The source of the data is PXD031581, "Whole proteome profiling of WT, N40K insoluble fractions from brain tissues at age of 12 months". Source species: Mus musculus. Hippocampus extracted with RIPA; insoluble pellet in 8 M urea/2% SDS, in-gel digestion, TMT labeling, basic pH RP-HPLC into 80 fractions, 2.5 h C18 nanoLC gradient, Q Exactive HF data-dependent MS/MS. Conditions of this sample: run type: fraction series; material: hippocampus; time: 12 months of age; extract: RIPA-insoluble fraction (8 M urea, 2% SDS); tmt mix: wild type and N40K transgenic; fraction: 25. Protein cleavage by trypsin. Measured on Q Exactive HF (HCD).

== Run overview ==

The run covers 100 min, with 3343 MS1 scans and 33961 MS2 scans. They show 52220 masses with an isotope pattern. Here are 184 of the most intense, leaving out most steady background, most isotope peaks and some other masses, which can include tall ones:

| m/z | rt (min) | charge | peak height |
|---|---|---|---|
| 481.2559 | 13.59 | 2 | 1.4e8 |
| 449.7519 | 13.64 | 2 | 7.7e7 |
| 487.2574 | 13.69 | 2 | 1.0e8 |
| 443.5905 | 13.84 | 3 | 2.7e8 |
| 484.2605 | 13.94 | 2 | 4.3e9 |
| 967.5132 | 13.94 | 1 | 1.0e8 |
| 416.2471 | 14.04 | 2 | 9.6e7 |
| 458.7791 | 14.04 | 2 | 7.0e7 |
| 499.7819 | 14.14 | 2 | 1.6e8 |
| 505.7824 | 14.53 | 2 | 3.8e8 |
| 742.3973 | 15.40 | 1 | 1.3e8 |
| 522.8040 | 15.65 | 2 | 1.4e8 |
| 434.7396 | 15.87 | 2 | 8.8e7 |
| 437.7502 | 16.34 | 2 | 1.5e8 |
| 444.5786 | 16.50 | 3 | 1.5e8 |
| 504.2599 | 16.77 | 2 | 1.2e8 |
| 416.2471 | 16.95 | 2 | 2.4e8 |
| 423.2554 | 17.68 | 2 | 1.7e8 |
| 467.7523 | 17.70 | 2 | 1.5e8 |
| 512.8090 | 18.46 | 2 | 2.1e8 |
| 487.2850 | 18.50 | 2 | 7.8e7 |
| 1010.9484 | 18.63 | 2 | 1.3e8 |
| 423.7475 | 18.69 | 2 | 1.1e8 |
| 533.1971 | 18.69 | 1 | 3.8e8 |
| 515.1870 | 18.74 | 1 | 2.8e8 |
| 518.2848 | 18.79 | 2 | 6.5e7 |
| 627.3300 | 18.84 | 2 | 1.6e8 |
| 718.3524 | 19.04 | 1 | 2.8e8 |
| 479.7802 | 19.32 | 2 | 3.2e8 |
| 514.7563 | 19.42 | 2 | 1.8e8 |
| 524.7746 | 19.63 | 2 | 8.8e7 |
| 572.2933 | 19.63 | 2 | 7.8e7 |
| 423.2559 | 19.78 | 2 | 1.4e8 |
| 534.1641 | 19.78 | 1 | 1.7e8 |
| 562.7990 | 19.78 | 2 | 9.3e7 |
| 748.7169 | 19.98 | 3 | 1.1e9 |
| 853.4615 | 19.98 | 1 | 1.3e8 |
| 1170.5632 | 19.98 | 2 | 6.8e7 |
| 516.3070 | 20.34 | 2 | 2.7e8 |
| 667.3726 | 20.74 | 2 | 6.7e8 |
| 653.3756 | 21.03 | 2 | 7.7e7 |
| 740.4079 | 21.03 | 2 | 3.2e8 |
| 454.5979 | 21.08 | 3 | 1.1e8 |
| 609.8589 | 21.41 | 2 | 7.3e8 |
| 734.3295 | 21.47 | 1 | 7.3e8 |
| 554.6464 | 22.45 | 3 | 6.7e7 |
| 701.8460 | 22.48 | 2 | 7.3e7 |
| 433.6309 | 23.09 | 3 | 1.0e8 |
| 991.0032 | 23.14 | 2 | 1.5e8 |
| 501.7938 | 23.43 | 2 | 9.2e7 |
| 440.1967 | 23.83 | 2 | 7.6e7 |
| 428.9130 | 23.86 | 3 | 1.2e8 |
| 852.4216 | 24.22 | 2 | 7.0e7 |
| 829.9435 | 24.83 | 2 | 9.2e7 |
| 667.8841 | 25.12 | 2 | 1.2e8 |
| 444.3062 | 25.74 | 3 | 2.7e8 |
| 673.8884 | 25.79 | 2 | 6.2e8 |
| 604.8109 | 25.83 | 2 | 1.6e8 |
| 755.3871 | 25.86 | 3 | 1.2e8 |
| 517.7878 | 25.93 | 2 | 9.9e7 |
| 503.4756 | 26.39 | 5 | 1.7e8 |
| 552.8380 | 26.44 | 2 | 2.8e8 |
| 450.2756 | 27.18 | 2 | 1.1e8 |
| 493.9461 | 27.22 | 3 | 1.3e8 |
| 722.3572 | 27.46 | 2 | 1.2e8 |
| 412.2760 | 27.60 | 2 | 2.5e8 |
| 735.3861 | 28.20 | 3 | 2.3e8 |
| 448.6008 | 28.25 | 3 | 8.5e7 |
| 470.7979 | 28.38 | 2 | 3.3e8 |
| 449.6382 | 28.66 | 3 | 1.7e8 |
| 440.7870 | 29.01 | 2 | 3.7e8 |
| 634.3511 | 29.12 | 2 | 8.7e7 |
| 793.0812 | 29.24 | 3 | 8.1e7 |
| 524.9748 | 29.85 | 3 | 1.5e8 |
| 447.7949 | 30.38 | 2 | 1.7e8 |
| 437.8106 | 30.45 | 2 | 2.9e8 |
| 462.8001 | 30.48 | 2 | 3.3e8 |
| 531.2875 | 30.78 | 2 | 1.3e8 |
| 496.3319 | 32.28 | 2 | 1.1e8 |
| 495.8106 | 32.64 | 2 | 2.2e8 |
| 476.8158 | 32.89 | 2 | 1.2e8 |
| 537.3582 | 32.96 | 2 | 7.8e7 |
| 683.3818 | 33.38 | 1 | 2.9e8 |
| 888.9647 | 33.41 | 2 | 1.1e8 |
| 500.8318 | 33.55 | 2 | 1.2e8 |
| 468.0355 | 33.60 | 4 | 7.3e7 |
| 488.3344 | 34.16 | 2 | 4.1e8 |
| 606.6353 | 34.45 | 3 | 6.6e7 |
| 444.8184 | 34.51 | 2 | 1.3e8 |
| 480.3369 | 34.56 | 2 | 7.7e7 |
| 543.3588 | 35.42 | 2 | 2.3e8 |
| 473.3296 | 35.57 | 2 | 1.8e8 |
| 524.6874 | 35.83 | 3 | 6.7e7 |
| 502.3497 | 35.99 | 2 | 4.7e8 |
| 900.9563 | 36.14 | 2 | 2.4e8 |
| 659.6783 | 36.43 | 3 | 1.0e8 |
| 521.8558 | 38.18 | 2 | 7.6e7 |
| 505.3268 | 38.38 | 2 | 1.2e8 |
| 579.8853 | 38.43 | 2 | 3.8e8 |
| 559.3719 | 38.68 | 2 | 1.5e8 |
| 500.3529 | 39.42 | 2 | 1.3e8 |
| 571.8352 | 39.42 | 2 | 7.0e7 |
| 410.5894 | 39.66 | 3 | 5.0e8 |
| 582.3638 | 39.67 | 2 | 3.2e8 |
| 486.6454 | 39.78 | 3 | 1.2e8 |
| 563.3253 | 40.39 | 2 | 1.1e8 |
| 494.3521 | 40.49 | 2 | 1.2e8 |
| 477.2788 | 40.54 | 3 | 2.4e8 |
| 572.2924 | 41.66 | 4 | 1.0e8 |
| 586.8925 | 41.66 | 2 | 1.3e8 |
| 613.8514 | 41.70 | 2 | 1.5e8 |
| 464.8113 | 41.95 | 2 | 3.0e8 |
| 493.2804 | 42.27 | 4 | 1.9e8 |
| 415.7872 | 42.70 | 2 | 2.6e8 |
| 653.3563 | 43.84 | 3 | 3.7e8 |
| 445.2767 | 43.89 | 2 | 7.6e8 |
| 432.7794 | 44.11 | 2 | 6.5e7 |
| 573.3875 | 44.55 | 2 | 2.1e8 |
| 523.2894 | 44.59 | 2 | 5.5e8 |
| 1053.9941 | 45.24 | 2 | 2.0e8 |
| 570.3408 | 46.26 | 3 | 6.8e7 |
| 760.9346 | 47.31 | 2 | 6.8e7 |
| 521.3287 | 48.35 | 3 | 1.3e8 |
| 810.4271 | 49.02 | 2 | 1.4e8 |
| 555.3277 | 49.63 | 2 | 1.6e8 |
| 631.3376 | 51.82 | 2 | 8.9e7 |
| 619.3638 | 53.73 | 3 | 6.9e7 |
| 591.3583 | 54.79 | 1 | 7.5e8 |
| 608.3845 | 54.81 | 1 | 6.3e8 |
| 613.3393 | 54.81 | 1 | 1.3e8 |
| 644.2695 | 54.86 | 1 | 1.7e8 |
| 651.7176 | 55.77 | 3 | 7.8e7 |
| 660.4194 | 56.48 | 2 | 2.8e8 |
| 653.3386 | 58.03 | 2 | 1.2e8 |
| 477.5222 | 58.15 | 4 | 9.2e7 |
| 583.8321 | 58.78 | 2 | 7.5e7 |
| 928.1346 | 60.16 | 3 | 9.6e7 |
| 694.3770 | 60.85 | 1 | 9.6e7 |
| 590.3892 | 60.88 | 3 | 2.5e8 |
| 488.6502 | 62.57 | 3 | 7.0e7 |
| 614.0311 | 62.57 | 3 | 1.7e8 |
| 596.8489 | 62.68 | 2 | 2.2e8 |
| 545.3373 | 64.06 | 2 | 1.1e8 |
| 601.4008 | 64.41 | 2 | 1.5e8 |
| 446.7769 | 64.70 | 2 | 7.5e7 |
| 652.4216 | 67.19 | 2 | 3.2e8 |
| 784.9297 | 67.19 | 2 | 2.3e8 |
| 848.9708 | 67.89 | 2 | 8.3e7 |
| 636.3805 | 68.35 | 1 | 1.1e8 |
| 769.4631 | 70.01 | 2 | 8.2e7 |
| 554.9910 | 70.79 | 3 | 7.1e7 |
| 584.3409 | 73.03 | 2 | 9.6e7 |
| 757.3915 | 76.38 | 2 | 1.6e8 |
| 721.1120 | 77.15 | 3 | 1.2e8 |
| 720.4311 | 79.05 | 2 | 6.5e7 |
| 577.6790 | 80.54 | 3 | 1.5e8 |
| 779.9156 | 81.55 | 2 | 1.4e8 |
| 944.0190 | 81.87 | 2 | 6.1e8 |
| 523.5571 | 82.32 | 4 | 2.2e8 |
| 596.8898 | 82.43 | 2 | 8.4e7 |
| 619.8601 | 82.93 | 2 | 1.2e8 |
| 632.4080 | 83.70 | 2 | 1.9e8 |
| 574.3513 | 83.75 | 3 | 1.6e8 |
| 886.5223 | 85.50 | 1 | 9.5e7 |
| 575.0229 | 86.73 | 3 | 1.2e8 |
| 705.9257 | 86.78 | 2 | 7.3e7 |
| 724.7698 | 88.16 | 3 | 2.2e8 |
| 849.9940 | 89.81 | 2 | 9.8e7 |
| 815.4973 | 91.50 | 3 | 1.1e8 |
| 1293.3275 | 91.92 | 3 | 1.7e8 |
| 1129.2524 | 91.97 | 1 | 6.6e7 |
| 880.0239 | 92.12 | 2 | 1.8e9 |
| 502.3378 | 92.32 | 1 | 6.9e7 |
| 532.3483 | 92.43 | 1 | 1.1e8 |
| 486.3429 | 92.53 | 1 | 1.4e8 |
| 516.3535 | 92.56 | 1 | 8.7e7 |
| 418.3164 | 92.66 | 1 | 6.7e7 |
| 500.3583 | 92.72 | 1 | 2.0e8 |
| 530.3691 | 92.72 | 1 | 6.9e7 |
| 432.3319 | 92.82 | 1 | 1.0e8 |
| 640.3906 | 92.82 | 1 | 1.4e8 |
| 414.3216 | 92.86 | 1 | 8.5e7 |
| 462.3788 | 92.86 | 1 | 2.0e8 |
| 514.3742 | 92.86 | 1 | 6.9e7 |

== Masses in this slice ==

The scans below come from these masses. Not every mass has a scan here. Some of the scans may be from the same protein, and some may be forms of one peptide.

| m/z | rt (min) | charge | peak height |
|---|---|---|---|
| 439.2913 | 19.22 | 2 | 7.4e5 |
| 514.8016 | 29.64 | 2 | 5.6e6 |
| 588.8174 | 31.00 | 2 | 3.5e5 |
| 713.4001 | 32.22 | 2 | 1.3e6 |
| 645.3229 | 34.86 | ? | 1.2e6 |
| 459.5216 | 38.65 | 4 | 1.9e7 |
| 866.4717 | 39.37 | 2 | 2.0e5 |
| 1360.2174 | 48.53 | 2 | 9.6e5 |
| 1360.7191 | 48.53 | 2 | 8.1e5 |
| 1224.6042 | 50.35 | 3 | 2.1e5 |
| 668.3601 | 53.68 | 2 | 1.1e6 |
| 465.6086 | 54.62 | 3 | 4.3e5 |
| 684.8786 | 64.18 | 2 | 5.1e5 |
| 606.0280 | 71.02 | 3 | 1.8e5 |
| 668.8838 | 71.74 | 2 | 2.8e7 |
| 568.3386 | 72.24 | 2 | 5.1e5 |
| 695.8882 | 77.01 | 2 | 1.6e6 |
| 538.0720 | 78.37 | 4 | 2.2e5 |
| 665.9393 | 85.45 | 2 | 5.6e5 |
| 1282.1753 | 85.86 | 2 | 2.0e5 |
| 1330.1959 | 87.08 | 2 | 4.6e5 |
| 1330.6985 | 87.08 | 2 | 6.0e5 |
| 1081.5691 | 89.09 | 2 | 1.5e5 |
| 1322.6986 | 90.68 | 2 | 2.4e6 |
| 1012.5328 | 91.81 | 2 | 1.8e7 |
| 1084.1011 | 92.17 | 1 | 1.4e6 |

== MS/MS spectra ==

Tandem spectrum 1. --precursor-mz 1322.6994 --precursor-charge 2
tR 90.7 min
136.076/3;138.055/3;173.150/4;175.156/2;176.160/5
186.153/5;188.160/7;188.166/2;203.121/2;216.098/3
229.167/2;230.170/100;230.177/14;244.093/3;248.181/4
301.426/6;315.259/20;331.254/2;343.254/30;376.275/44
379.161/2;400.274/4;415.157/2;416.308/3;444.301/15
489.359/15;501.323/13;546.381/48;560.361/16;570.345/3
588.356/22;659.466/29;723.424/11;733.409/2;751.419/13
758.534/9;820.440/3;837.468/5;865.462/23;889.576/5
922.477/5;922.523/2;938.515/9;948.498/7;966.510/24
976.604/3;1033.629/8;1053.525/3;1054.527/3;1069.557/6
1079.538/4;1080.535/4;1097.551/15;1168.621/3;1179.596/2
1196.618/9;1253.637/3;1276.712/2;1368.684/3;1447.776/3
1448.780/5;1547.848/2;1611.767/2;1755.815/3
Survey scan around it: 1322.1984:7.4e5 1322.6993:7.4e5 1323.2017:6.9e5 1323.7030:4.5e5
Peptide candidates:
- (tmt)-LTGSYNTMVGN(deam)NEGSMVLGLK(tmt)	very likely, 90%
- (tmt)-LTGSYNTMVGNNEGSMVLGLK(tmt) selected as M+1	long shot, 10%
Either deamidation, or the instrument picked a heavier isotope.
Annotation under the best match:
230.170	intact tag
546.381	y3
376.275	y1
343.254	b1
659.466	y4
966.510	b7
865.462	b6
588.356	b4
315.259	a1
560.361	a4
1097.551	b8
489.359	y2
444.301	b2
751.419	b5
501.323	b3
723.424	a5
938.515	a7
1196.618	b9
758.534	y5
1033.629	y8
948.498	b7-H2O
1069.557	a8
889.576	y6
837.468	a6
1080.535	b8-H2O M+1
1079.538	b8-H2O
976.604	y7
570.345	b4-H2O
216.098	NT internal
136.076	imm Y
416.308	a2
1168.621	a9
244.093	NE internal
1253.637	b10
1755.815	b15
733.409	b5-H2O
1179.596	b9-NH3
379.161	YNT internal
1276.712	y10
1611.767	b13

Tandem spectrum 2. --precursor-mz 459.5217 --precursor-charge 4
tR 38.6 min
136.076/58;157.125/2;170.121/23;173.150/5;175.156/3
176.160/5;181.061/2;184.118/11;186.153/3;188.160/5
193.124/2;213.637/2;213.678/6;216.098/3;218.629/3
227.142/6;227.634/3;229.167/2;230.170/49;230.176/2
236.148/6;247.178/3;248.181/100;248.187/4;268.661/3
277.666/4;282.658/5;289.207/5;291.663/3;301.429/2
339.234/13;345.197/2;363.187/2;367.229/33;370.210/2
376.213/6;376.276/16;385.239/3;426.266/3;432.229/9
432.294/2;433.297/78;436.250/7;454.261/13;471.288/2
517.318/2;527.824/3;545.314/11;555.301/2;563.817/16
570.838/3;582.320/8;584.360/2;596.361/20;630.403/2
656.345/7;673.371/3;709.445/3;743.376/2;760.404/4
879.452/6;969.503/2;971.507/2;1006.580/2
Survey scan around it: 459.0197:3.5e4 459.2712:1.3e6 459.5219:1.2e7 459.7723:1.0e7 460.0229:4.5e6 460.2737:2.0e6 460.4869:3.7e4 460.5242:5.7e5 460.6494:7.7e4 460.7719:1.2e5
Peptide candidates: unknown

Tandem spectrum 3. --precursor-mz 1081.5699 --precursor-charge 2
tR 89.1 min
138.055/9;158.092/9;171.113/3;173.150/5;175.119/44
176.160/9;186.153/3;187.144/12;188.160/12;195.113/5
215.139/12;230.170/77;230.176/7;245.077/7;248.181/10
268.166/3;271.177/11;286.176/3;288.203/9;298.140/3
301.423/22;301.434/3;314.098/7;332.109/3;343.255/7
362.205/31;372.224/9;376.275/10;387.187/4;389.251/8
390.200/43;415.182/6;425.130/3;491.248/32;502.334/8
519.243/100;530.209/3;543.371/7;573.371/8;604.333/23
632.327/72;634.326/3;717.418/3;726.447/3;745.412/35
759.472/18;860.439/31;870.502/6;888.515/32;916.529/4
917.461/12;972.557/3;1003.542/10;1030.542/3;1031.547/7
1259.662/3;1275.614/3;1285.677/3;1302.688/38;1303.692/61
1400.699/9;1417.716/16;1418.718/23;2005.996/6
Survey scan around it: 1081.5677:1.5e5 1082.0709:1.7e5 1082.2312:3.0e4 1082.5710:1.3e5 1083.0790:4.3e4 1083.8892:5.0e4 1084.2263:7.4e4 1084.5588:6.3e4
Peptide candidates:
- (tmt)-C(cam)ELIN(deam)GIEDESVALTLR	near certain, 99%
Annotation:
519.243	b2
230.170	intact tag
632.327	b3
175.119	y1
390.200	b1
1302.688	y12
745.412	b4
491.248	a2
888.515	y8
860.439	b5
362.205	a1
1418.718	y13 M+1
604.333	a3
759.472	y7
1417.716	y13
917.461	b6
187.144	LT-CO internal
215.139	LT internal
271.177	y2-NH3
1003.542	y9
288.203	y2
158.092	y1-NH3
372.224	y3-NH3
1400.699	y13-NH3
573.371	y5
502.334	y4
389.251	y3
314.098	DES-H2O internal
245.077	ED internal
870.502	y8-H2O
415.182	N(deam)GIE internal
387.187	ESVA internal
171.113	GI internal
332.109	DES internal
286.176	ALT internal
268.166	ALT-H2O internal
717.418	a4
1030.542	b7

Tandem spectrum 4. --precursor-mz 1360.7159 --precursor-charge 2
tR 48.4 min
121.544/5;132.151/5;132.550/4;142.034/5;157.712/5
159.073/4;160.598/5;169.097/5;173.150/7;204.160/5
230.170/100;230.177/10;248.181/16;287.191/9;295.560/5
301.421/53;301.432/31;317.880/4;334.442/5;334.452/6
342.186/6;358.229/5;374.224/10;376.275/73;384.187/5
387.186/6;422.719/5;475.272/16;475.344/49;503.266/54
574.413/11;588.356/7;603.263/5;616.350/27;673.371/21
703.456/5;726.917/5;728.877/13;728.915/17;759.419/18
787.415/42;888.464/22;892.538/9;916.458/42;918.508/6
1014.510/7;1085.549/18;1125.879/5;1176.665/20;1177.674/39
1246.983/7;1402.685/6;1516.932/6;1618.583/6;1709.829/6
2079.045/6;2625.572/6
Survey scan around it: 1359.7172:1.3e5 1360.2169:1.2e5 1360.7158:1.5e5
Peptide candidates:
- (tmt)-GSELGNEPASQTAAPSTTSEVVK(tmt) selected as M+2	very likely, 95%
Annotation:
230.170	intact tag
376.275	y1
503.266	b3
475.344	y2
916.458	b7
787.415	b6
1177.674	y9 M+1
616.350	b4
888.464	a7
673.371	b5
1176.665	y9
759.419	a6
475.272	a3
574.413	y3
374.224	b2
287.191	b1
588.356	a4
1709.829	b16-NH3
387.186	SELG internal
384.187	PASQ internal
703.456	y4
603.263	PSTTSE internal
169.097	PA internal

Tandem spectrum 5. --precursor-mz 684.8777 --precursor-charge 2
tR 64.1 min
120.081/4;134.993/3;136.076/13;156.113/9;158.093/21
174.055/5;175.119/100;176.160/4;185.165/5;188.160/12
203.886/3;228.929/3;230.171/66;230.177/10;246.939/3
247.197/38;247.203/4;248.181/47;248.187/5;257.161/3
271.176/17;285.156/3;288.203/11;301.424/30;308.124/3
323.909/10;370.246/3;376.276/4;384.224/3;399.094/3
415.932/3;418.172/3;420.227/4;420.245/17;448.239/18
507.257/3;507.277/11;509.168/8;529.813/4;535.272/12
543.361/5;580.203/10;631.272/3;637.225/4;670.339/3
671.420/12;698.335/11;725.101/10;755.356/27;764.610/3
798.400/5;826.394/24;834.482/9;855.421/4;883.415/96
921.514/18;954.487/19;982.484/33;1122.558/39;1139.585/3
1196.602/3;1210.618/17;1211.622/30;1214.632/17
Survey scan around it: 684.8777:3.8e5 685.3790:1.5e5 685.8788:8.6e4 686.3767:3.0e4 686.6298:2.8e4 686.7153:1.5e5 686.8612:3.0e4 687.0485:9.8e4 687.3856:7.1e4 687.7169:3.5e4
Peptide candidates:
- (tmt)-W(diox)SYGAGVVLR	very likely, 90%
Annotation:
175.119	y1
883.415	b6
230.171	intact tag
982.484	b7
755.356	b4
826.394	b5
158.093	y1-NH3
954.487	a7
448.239	b1
921.514	y9
420.245	a1
271.176	y2-NH3
136.076	imm Y
671.420	y7
535.272	b2
288.203	y2
507.277	a2
698.335	b3
834.482	y8
543.361	y5
798.400	a5
855.421	a6
370.246	y3-NH3
670.339	a3
308.124	SYG internal
285.156	GAGV internal

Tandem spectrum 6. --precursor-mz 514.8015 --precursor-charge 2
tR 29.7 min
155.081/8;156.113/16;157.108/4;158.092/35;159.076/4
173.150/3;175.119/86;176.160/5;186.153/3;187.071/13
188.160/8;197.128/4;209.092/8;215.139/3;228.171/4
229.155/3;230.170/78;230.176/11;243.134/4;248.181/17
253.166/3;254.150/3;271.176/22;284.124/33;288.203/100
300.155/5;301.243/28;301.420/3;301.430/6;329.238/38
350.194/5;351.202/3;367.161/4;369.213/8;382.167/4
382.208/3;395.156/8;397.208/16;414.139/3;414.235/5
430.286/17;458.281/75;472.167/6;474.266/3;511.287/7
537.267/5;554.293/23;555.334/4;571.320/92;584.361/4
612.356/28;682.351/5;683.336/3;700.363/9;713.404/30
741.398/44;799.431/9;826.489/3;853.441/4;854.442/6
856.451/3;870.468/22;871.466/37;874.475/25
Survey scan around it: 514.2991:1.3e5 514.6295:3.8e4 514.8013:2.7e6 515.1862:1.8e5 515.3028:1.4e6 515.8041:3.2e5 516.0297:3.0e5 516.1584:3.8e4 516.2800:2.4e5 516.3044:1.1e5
Peptide candidates:
- (tmt)-VEPGELR	near certain, 99%
Annotation:
288.203	y2
571.320	y5
175.119	y1
230.170	intact tag
458.281	b2
741.398	b5
329.238	b1
158.092	y1-NH3
284.124	EPG internal
713.404	a5
301.243	a1
612.356	b4
554.293	y5-NH3
271.176	y2-NH3
430.286	a2
397.208	PGEL internal
187.071	GE internal
700.363	y6
155.081	PG internal
300.155	GEL internal
682.351	y6-H2O
157.108	y1-H2O
555.334	b3
584.361	a4
159.076	GE-CO internal
243.134	EL internal
683.336	y6-NH3
474.266	y4
215.139	EL-CO internal

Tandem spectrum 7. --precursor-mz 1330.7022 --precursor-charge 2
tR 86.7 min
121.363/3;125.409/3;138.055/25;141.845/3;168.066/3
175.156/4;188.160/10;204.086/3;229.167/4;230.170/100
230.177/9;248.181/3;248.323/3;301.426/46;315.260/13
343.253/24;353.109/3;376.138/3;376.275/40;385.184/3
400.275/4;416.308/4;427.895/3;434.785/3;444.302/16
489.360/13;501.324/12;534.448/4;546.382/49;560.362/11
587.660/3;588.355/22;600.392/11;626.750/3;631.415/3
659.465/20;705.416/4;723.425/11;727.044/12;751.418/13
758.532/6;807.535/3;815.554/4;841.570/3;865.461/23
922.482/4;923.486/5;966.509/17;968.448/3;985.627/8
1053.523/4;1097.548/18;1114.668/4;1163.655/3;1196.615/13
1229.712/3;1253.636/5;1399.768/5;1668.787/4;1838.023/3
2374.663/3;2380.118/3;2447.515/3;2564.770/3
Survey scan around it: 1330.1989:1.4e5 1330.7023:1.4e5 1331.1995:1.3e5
Peptide candidates:
- (tmt)-LTGSYNTMVGNNEGSM(ox)VLGLK(tmt) selected as M+1	very likely, 95%
Annotation:
230.170	intact tag
546.382	y3
376.275	y1
343.253	b1
865.461	b6
588.355	b4
659.465	y4
1097.548	b8
966.509	b7
444.302	b2
751.418	b5
1196.615	b9
315.260	a1
489.360	y2
501.324	b3
560.362	a4
723.425	a5
985.627	y8-CH4SO
758.532	y5
1253.636	b10
1399.768	y12-CH4SO
1114.668	y9-CH4SO
416.308	a2
841.570	y6-CH4SO
385.184	VGNN internal

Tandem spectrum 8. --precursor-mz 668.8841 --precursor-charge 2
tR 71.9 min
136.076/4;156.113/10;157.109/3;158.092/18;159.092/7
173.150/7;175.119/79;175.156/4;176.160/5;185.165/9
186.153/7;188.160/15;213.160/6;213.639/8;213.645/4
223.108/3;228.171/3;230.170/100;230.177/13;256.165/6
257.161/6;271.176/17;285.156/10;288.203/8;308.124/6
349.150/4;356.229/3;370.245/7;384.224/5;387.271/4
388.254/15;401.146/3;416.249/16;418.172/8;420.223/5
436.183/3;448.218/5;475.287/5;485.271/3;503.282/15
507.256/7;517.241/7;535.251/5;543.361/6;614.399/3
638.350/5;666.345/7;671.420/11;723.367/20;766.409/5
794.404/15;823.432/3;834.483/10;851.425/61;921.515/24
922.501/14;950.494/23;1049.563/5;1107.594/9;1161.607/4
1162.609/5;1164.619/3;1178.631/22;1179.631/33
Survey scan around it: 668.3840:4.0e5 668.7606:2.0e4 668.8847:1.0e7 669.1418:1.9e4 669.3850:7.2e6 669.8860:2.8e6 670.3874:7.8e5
Against scan 5, this peptide measures about 31.99 Da lighter. Shared peaks include scan 5's y1, y2, y5, y7, y8 and y9. Shifted by that mass: that scan's b1 to 416.249, b2 to 503.282, b3 to 666.345, b4 to 723.367, b5 to 794.404.
Peptide candidates:
- (tmt)-WSYGAGVVLR	near certain, 99%
Annotation:
230.170	intact tag
175.119	y1
851.425	b6
921.515	y9
950.494	b7
723.367	b4
158.092	y1-NH3
271.176	y2-NH3
416.249	b1
503.282	b2
388.254	a1
794.404	b5
922.501	a7
671.420	y7
834.483	y8
285.156	GAGV internal
185.165	VL-CO internal
288.203	y2
666.345	b3
159.092	imm W
370.245	y3-NH3
213.160	VL internal
543.361	y5
308.124	SYG internal
256.165	GVV internal
1049.563	b8
475.287	a2
638.350	a3
766.409	a5
387.271	y3
349.150	YGAG internal
136.076	imm Y
823.432	a6
485.271	b2-H2O
157.109	y1-H2O
614.399	y6

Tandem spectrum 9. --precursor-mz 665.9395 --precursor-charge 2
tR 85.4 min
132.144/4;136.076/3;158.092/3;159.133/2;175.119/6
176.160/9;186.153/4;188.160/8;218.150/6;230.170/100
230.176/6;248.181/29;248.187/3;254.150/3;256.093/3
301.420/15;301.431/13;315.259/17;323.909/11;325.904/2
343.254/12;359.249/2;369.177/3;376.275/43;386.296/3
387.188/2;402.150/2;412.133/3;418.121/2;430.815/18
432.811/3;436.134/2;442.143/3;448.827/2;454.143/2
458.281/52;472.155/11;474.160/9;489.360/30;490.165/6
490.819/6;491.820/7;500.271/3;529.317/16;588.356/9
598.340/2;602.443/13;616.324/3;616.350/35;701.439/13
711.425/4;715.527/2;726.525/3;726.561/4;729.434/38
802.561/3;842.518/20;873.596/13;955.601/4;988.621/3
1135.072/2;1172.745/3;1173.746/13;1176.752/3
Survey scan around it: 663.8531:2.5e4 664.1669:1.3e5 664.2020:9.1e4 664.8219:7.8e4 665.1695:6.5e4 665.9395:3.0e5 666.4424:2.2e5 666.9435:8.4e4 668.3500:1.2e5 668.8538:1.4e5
Peptide candidates:
- (tmt)-LDASLIIK(tmt)	near certain, 99%
Annotation:
230.170	intact tag
458.281	b2
376.275	y1
729.434	b5
616.350	b4
489.360	y2
842.518	b6
315.259	a1
529.317	b3
602.443	y3
701.439	a5
873.596	y6
343.254	b1
588.356	a4
711.425	b5-H2O
955.601	b7
802.561	y5
988.621	y7
598.340	b4-H2O
359.249	y1-NH3
715.527	y4
387.188	DASL internal

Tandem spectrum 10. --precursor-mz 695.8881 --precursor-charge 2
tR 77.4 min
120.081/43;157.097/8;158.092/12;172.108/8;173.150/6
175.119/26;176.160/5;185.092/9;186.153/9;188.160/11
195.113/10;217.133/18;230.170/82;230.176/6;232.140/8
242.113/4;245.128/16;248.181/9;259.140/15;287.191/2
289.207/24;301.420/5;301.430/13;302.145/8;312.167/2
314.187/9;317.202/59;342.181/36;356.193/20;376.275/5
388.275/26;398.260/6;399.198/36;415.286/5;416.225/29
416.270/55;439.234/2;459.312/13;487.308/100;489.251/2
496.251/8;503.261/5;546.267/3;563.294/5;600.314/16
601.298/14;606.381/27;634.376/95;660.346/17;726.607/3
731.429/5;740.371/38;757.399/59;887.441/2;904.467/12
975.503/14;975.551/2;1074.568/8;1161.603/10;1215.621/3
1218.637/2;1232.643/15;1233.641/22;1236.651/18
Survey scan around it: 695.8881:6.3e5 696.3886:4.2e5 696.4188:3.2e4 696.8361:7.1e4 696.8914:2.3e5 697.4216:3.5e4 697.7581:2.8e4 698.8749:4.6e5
Peptide candidates:
- (tmt)-SVAFPPFPSGR	near certain, 99%
Annotation:
487.308	b3
634.376	b4
230.170	intact tag
757.399	y7
317.202	b1
416.270	b2
120.081	imm F
740.371	y7-NH3
399.198	y4-NH3
342.181	FPP internal
416.225	y4
606.381	a4
388.275	a2
175.119	y1
289.207	a1
217.133	FP-CO internal
660.346	y6
245.128	FP internal
975.503	y9
459.312	a3
904.467	y8
158.092	y1-NH3
195.113	PP internal
185.092	PS internal
157.097	PS-CO internal
302.145	y3-NH3
232.140	y2
1074.568	y10
398.260	b2-H2O
563.294	y5
731.429	b5
242.113	PSG internal
546.267	y5-NH3
439.234	PPFP internal
975.551	b7
887.441	y8-NH3
489.251	FPPF internal

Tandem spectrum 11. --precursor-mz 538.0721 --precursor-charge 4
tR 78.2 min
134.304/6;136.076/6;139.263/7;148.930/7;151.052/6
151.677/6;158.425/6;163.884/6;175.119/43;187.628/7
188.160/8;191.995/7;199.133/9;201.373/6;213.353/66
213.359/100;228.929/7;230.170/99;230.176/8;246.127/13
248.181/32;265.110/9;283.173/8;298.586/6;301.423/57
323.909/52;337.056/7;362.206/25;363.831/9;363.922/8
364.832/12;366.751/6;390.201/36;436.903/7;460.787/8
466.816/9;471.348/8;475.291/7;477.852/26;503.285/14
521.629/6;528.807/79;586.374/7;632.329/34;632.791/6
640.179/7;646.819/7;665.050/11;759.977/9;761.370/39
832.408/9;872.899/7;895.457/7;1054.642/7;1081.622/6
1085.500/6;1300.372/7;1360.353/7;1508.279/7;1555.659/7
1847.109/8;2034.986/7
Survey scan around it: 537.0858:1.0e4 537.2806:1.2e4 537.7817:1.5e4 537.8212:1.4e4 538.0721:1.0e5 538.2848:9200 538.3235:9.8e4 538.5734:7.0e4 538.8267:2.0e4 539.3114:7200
Peptide candidates:
- (tmt)-C(cam)IEEAIDK(tmt)LSK(tmt)R	very likely, 95%
Annotation:
230.170	intact tag
175.119	y1
761.370	b4
390.201	b1
632.329	b3
362.206	a1
503.285	b2
832.408	b5
363.922	y5³⁺
475.291	a2
586.374	IDK(tmt) internal
366.751	y4²⁺

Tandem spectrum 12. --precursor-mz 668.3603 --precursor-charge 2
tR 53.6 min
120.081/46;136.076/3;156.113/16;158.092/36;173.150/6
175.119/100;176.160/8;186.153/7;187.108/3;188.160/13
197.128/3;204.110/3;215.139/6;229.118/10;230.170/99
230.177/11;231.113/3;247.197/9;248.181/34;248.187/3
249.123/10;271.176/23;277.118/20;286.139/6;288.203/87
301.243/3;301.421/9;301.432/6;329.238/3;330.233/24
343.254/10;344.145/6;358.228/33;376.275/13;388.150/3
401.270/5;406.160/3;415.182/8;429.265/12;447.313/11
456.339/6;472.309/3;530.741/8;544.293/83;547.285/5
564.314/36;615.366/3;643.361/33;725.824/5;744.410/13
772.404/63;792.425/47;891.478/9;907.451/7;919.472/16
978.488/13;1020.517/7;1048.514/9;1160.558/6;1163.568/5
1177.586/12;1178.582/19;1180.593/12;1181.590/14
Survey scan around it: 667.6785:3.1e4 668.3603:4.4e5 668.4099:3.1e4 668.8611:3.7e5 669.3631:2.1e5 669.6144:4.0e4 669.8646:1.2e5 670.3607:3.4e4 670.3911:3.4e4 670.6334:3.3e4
Peptide candidates:
- (tmt)-QADVEFELR	near certain, 99%
Annotation:
175.119	y1
230.170	intact tag
288.203	y2
544.293	b3
772.404	b5
792.425	y6
120.081	imm F
158.092	y1-NH3
564.314	y4
643.361	b4
358.228	b1
330.233	a1
271.176	y2-NH3
277.118	EF internal
919.472	b6
744.410	a5
978.488	y8
429.265	b2
229.118	VE internal
249.123	EF-CO internal
891.478	a6
1048.514	b7
415.182	ADVE internal
907.451	y7
1020.517	a7
344.145	DVE internal
286.139	ADV internal
401.270	a2
547.285	y4-NH3
615.366	a4
406.160	EFE internal
388.150	EFE-H2O internal

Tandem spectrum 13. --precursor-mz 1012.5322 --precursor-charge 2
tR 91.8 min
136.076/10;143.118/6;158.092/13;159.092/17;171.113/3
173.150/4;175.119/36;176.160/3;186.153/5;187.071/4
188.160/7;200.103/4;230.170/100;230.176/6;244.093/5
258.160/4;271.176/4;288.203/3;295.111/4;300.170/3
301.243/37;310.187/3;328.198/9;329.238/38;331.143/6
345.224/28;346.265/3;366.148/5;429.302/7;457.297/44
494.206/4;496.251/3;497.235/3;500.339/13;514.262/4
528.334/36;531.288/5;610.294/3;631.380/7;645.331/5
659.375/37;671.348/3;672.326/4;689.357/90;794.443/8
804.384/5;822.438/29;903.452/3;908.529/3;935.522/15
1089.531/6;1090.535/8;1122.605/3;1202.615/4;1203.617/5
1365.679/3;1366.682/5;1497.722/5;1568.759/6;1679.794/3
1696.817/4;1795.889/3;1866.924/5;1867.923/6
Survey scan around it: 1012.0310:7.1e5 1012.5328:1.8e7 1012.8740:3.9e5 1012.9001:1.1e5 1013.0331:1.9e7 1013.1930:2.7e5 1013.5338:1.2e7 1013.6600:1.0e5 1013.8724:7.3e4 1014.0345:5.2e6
Peptide candidates:
- (tmt)-VQAMYIWVDGTGEGLR	near certain, 99%
Annotation:
230.170	intact tag
689.357	y7
457.297	b2
329.238	b1
301.243	a1
659.375	b4
528.334	b3
175.119	y1
822.438	b5
345.224	y3
159.092	imm W
935.522	b6
158.092	y1-NH3
500.339	a3
136.076	imm Y
328.198	y3-NH3
794.443	a5
1090.535	y10 M+1
631.380	a4
429.302	a2
331.143	QAM internal
1089.531	y10
143.118	GL-CO internal
804.384	y8
366.148	AMY internal
244.093	GEG internal
531.288	y5
1203.617	y11 M+1
672.326	y7-NH3
200.103	QA internal
187.071	GE internal
295.111	MY internal
514.262	y5-NH3
271.176	y2-NH3
494.206	QAMY internal
1202.615	y11
671.348	y7-H2O
903.452	y9
171.113	GL internal
1365.679	y12
288.203	y2
300.170	IW internal

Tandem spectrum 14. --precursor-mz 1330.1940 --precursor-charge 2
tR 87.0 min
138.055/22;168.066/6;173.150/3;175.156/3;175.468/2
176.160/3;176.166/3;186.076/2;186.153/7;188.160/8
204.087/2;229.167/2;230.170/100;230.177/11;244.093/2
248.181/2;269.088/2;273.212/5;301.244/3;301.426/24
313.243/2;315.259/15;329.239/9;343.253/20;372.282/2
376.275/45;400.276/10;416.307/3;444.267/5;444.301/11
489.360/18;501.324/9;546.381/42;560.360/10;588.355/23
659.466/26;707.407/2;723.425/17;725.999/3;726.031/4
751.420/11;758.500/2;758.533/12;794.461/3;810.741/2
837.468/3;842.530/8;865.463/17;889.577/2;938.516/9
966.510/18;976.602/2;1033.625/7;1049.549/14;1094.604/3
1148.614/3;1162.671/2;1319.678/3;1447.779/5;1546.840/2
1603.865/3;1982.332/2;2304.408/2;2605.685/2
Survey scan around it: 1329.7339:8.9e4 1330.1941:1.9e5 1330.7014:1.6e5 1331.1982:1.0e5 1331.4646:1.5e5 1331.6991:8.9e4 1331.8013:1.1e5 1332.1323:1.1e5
Relative to scan 1, the neutral mass is about 14.99 Da heavier. Shared peaks include that scan's y1, y2, y3, y4, y5, y6, y7 and y8.
Peptide candidates:
- (tmt)-LTGSYNTM(ox)VGNNEGSMVLGLK(tmt)	near certain, 99%
Annotation:
230.170	intact tag
376.275	y1
546.381	y3
659.466	y4
588.355	b4
343.253	b1
966.510	b7
489.360	y2
865.463	b6
723.425	a5
315.259	a1
1049.549	b8-CH4SO
758.533	y5
444.301	b2
751.420	b5
560.360	a4
501.324	b3
938.516	a7
1033.625	y8
1447.779	y12
1148.614	b9-CH4SO
1319.678	b11-CH4SO
837.468	a6
416.307	a2
976.602	y7
1546.840	y13
889.577	y6
244.093	NE internal
1162.671	y9

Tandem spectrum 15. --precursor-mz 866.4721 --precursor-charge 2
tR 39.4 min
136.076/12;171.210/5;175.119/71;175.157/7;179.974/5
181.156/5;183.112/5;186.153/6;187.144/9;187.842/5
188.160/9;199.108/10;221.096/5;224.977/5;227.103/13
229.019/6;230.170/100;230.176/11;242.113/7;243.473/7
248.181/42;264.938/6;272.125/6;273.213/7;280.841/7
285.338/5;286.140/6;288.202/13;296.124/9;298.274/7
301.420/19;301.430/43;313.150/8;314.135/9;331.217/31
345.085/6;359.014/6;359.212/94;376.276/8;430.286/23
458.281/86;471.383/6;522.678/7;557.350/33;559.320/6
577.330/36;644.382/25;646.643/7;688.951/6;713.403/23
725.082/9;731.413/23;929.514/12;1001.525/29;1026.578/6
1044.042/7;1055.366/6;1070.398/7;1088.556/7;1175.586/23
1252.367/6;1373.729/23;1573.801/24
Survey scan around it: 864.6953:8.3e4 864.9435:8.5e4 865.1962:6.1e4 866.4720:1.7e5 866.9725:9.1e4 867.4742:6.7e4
Peptide candidates:
- (tmt)-EVVSSPTPESTTLR	near certain, 99%
Annotation:
230.170	intact tag
359.212	b1
458.281	b2
175.119	y1
577.330	y5
557.350	b3
331.217	a1
1001.525	y9
644.382	b4
731.413	b5
713.403	b5-H2O
1175.586	y11
430.286	a2
1373.729	y13
227.103	PE internal
288.202	y2
929.514	b7
199.108	PT internal
296.124	PES-H2O internal
314.135	PES internal
1088.556	y10
559.320	y5-H2O
272.125	SSP internal
286.140	SPT internal

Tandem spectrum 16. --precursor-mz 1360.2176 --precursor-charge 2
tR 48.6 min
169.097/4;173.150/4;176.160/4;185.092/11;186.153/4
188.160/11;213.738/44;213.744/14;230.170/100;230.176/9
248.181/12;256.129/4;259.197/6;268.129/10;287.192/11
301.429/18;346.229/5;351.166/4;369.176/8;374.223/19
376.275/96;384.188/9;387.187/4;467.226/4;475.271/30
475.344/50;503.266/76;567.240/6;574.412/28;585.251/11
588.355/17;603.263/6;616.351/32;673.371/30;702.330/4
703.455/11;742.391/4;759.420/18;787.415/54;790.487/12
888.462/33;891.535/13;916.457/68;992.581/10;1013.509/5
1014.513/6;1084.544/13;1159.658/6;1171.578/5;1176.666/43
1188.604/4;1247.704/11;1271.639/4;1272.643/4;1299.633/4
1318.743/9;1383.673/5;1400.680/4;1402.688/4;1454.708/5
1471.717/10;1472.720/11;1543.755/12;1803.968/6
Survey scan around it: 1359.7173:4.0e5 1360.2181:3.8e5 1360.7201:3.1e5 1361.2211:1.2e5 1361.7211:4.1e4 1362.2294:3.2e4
Peptide candidates:
- (tmt)-GSELGNEPASQTAAPSTTSEVVK(tmt) selected as M+1	near certain, 99%
Annotation:
230.170	intact tag
376.275	y1
503.266	b3
916.457	b7
787.415	b6
475.344	y2
1176.666	y9
888.462	a7
616.351	b4
475.271	a3
673.371	b5
574.412	y3
374.223	b2
759.420	a6
588.355	a4
1084.544	b9
891.535	y6
790.487	y5
287.192	b1
703.455	y4
1472.720	b13 M+1
1247.704	y10
185.092	PS internal
1471.717	b13
992.581	y7
384.188	PASQ internal
1318.743	y11
1014.513	b8 M+1
603.263	PSTTSE internal
259.197	a1
1171.578	b10
1013.509	b8
346.229	a2
1299.633	b11
256.129	PAS internal
169.097	PA internal
1272.643	a11 M+1
1271.639	a11
387.187	SELG internal
1400.680	b12

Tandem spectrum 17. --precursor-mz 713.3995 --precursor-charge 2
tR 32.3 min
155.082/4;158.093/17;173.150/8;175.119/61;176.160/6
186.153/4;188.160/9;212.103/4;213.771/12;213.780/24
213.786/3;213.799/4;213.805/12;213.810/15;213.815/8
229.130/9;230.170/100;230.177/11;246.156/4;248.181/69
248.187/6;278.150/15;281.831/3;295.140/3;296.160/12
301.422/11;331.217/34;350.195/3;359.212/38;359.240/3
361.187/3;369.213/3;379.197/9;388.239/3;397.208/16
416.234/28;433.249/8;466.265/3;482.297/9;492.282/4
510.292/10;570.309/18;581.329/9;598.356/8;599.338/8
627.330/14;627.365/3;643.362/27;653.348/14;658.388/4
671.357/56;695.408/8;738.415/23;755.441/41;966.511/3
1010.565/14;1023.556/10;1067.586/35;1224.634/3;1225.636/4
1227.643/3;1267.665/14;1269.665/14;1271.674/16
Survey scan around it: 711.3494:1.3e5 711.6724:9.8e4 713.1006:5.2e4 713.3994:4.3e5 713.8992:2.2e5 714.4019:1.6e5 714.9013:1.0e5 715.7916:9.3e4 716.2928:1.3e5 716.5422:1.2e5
Peptide candidates:
- (tmt)-EGPGTPPTTLAR	near certain, 99%
Annotation:
230.170	intact tag
175.119	y1
671.357	b5
755.441	y7
359.212	b1
1067.586	y11
331.217	a1
416.234	b2
643.362	a5
738.415	y7-NH3
570.309	b4
158.093	y1-NH3
397.208	TPPT internal
278.150	TPP-H2O internal
1010.565	y10
653.348	b5-H2O
296.160	TPP internal
510.292	PPTTL internal
229.130	y2-NH3
581.329	PPTTLA internal
246.156	y2
658.388	y6
155.082	GP internal
212.103	GPG internal
388.239	a2
359.240	y3
966.511	b8

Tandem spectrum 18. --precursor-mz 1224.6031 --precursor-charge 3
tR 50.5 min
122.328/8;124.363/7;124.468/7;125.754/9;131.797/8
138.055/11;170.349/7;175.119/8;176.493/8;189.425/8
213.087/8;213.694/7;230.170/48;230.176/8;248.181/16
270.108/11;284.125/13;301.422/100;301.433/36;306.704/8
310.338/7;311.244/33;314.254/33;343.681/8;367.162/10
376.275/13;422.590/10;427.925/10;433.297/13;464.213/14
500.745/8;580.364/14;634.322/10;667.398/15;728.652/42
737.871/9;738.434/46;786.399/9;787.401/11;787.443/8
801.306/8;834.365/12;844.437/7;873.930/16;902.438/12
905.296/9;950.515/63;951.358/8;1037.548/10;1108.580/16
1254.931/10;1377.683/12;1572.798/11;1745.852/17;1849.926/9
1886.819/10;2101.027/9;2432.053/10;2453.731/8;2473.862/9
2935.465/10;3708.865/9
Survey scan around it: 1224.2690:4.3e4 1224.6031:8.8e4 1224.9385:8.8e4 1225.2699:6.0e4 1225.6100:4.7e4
Peptide candidates:
- (tmt)-SSTEARPGTSTAGTPDGPEAPPGPDASPDASFGK(tmt) selected as M+1	very likely, 90%
Annotation:
950.515	y7
230.170	intact tag
738.434	y5
1745.852	b16
1108.580	y9
667.398	y4
580.364	y3
464.213	PPGPD internal
284.125	GPE internal
433.297	y2
376.275	y1
1377.683	y12
270.108	PDG internal
367.162	PDGP internal
634.322	b4
1037.548	y8
737.871	y13²⁺
786.399	y14²⁺
844.437	b6-NH3

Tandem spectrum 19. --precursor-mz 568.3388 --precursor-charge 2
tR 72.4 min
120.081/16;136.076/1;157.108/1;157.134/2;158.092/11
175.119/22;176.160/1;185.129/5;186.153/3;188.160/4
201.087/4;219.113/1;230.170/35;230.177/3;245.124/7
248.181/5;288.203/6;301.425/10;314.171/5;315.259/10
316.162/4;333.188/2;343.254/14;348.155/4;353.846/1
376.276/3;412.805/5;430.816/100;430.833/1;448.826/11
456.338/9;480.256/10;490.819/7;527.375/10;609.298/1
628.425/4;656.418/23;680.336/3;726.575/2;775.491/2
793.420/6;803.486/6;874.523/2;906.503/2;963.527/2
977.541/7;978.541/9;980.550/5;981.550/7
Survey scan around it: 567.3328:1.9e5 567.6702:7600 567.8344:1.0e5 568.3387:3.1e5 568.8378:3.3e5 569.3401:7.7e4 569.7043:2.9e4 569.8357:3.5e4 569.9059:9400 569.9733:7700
Peptide candidates:
- (tmt)-LLAEFASR	near certain, 99%
Annotation:
230.170	intact tag
656.418	b4
175.119	y1
120.081	imm F
343.254	b1
158.092	y1-NH3
527.375	b3
315.259	a1
480.256	y4
456.338	b2
245.124	y2-NH3
803.486	b5
793.420	y7
314.171	LAE internal
628.425	a4
316.162	y3-NH3
348.155	AEF internal
680.336	y6
775.491	a5
874.523	b6
333.188	y3
609.298	y5
157.108	y1-H2O

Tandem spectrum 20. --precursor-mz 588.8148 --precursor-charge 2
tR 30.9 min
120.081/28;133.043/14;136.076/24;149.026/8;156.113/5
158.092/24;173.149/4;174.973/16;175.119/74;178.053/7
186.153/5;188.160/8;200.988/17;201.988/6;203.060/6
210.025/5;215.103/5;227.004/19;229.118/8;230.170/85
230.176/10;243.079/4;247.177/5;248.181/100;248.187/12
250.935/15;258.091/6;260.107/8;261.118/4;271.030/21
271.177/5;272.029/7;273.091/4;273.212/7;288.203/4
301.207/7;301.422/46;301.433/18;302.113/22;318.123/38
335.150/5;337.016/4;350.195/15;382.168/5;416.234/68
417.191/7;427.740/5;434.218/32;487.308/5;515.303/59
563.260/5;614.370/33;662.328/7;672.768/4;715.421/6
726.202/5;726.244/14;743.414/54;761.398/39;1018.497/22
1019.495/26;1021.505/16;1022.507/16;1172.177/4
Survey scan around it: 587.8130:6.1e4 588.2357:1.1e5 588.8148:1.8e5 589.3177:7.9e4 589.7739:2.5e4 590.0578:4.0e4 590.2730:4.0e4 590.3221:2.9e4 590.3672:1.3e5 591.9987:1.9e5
Peptide candidates:
- (tmt)-ADVVEVC(cam)R	near certain, 99%
Annotation:
230.170	intact tag
175.119	y1
416.234	b2
515.303	b3
743.414	b5
761.398	y6
318.123	y2-NH3
614.370	b4
434.218	y3
158.092	y1-NH3
133.043	imm C(cam)
301.207	b1
417.191	y3-NH3
662.328	y5
273.212	a1
715.421	a5
335.150	y2
563.260	y4
487.308	a3

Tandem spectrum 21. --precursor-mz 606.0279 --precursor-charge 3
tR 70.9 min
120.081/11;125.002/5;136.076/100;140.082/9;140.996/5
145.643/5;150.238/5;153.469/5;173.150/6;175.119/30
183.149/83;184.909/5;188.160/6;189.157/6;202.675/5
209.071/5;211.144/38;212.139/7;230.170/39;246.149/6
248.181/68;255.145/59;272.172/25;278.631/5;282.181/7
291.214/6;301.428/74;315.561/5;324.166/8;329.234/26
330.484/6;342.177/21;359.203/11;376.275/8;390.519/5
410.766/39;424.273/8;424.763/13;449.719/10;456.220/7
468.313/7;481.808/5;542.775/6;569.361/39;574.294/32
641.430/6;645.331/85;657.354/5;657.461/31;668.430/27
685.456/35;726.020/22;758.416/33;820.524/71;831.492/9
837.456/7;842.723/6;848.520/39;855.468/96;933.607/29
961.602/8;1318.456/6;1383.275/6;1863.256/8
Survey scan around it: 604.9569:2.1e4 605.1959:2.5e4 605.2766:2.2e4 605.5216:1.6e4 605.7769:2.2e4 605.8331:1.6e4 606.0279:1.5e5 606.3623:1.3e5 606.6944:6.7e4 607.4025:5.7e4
Peptide candidates:
- (tmt)-RVTVYLPLATNSPR	near certain, 98%
Annotation:
136.076	imm Y
855.468	y8
645.331	y6
183.149	LP-CO internal
820.524	a5
255.145	y2-NH3
848.520	b5
230.170	intact tag
569.361	b3-NH3
211.144	LP internal
685.456	b4
758.416	y7
574.294	y5
657.461	a4
175.119	y1
933.607	a6
668.430	b4-NH3
272.172	y2
342.177	y3-NH3
424.763	b5²⁺
359.203	y3
831.492	b5-NH3
961.602	b6
468.313	b2-NH3
456.220	y4-NH3
837.456	y8-H2O
282.181	PLA internal

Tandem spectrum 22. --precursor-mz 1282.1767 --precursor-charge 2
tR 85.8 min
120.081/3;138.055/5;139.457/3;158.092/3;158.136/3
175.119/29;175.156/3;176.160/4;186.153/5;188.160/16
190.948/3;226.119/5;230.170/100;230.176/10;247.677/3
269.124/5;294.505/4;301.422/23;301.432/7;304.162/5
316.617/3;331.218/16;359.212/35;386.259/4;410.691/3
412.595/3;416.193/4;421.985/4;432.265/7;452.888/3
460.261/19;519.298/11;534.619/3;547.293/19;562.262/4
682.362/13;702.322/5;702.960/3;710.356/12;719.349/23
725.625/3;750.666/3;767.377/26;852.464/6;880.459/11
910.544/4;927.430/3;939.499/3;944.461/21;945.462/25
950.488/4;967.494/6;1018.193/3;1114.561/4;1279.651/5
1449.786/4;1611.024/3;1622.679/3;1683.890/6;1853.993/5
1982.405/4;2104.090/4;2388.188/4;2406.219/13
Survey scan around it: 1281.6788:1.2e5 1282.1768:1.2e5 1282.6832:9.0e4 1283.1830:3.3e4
Peptide candidates:
- (tmt)-ETSYGLSFFK(tmt)PQPGNFER selected as M+1	very likely, 95%
Annotation:
230.170	intact tag
359.212	b1
175.119	y1
767.377	b5
945.462	y8 M+1
719.349	y6
944.461	y8
460.261	b2
547.293	b3
331.218	a1
682.362	a4
710.356	b4
519.298	a3
880.459	b6
432.265	a2
967.494	b7
852.464	a6
702.322	y6-NH3
226.119	PQ internal
304.162	y2
269.124	PGN internal
416.193	PGNF internal
1114.561	b8
927.430	y8-NH3
120.081	imm F
158.092	y1-NH3
939.499	a7

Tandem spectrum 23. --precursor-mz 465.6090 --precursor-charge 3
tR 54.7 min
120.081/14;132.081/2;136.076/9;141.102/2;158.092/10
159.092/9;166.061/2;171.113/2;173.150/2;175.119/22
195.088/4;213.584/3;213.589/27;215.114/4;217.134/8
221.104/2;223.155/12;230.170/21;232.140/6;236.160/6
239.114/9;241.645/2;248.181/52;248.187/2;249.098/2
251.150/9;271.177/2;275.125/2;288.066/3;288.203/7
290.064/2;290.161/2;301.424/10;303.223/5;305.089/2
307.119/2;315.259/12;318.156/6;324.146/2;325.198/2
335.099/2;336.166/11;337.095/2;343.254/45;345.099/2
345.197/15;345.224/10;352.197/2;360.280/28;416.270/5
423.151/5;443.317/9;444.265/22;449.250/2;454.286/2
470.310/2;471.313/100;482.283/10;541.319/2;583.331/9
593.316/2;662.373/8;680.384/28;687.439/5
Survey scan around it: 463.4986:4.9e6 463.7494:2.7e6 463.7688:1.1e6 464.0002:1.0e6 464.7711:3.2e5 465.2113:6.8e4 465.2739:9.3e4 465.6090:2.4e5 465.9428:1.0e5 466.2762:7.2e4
Peptide candidates:
- (tmt)-LQPFPTHIGR	near certain, 99%
Annotation:
471.313	b2
343.254	b1
680.384	y6
175.119	y1
230.170	intact tag
120.081	imm F
223.155	HI-CO internal
315.259	a1
336.166	PTH internal
345.224	y3
158.092	y1-NH3
482.283	y4
443.317	a2
251.150	HI internal
239.114	TH internal
583.331	y5
662.373	y6-H2O
232.140	y2
318.156	PTH-H2O internal
215.114	y2-NH3
171.113	IG internal
352.197	THI internal
454.286	b2-NH3
221.104	TH-H2O internal
241.645	y4²⁺
449.250	PTHI internal

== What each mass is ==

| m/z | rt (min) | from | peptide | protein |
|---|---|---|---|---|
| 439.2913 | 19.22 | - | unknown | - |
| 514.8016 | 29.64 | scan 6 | (tmt)-VEPGELR | Hapln2 |
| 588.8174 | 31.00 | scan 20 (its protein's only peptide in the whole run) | (tmt)-ADVVEVC(cam)R | Tmem74 (rests on one peptide) |
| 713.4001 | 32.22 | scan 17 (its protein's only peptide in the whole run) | (tmt)-EGPGTPPTTLAR | Pitpnm1 (rests on one peptide) |
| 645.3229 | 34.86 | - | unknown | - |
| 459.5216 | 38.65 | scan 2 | unknown | - |
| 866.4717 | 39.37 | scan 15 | (tmt)-EVVSSPTPESTTLR | Speg |
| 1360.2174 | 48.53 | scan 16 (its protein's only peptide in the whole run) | (tmt)-GSELGNEPASQTAAPSTTSEVVK(tmt) selected as M+1 | Pitpnm1 (rests on one peptide) |
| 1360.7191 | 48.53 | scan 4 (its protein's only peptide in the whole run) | (tmt)-GSELGNEPASQTAAPSTTSEVVK(tmt) selected as M+2 | Pitpnm1 (rests on one peptide) |
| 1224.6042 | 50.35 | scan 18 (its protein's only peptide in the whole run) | (tmt)-SSTEARPGTSTAGTPDGPEAPPGPDASPDASFGK(tmt) selected as M+1 | Pitpnm1 (rests on one peptide) |
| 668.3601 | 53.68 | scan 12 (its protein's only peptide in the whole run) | (tmt)-QADVEFELR | Micall1 (rests on one peptide) |
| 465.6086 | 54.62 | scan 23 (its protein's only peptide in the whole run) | (tmt)-LQPFPTHIGR | Git2 (rests on one peptide) |
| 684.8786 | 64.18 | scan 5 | (tmt)-W(diox)SYGAGVVLR | Samm50 |
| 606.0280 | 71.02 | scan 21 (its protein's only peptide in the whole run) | (tmt)-RVTVYLPLATNSPR | Reln (rests on one peptide) |
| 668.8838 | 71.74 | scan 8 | (tmt)-WSYGAGVVLR | Samm50 |
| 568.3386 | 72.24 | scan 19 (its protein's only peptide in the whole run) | (tmt)-LLAEFASR | Ubr3 (rests on one peptide) |
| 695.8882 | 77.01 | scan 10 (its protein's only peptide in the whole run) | (tmt)-SVAFPPFPSGR | Macroh2a2 (rests on one peptide) |
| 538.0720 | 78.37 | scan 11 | (tmt)-C(cam)IEEAIDK(tmt)LSK(tmt)R | Glul |
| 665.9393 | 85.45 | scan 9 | (tmt)-LDASLIIK(tmt) | Hapln2 |
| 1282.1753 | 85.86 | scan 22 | (tmt)-ETSYGLSFFK(tmt)PQPGNFER selected as M+1 | Samm50 |
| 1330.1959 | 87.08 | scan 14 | (tmt)-LTGSYNTM(ox)VGNNEGSMVLGLK(tmt) | Samm50 |
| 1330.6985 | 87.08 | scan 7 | (tmt)-LTGSYNTMVGNNEGSM(ox)VLGLK(tmt) selected as M+1 | Samm50 |
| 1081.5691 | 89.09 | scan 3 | (tmt)-C(cam)ELIN(deam)GIEDESVALTLR | Hapln2 |
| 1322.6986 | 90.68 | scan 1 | (tmt)-LTGSYNTMVGN(deam)NEGSMVLGLK(tmt) | Samm50 |
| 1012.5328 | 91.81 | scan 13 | (tmt)-VQAMYIWVDGTGEGLR | Glul |
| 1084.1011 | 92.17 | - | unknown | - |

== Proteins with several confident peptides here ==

- Scans 1, 5, 7, 8, 14 and 22: 3 peptides of Sorting and assembly machinery component 50 homolog (Samm50, Q8BGH2). These scans cover residues 128-148, 169-186 and 424-433 of its 469 residues.
- Scans 3, 6 and 9: 3 peptides of Hyaluronan and proteoglycan link protein 2 (Hapln2, Q9ESM3). These scans cover residues 74-80, 110-117 and 129-145 of its 341 residues.
- Scans 4, 16, 17 and 18: 3 peptides of Membrane-associated phosphatidylinositol transfer protein 1 (Pitpnm1, O35954). These scans cover residues 274-307, 804-826 and 1218-1229 of its 1243 residues.
- Scans 11 and 13: 2 peptides of Glutamine synthetase (Glul, P15105). These scans cover residues 26-41 and 269-280 of its 373 residues.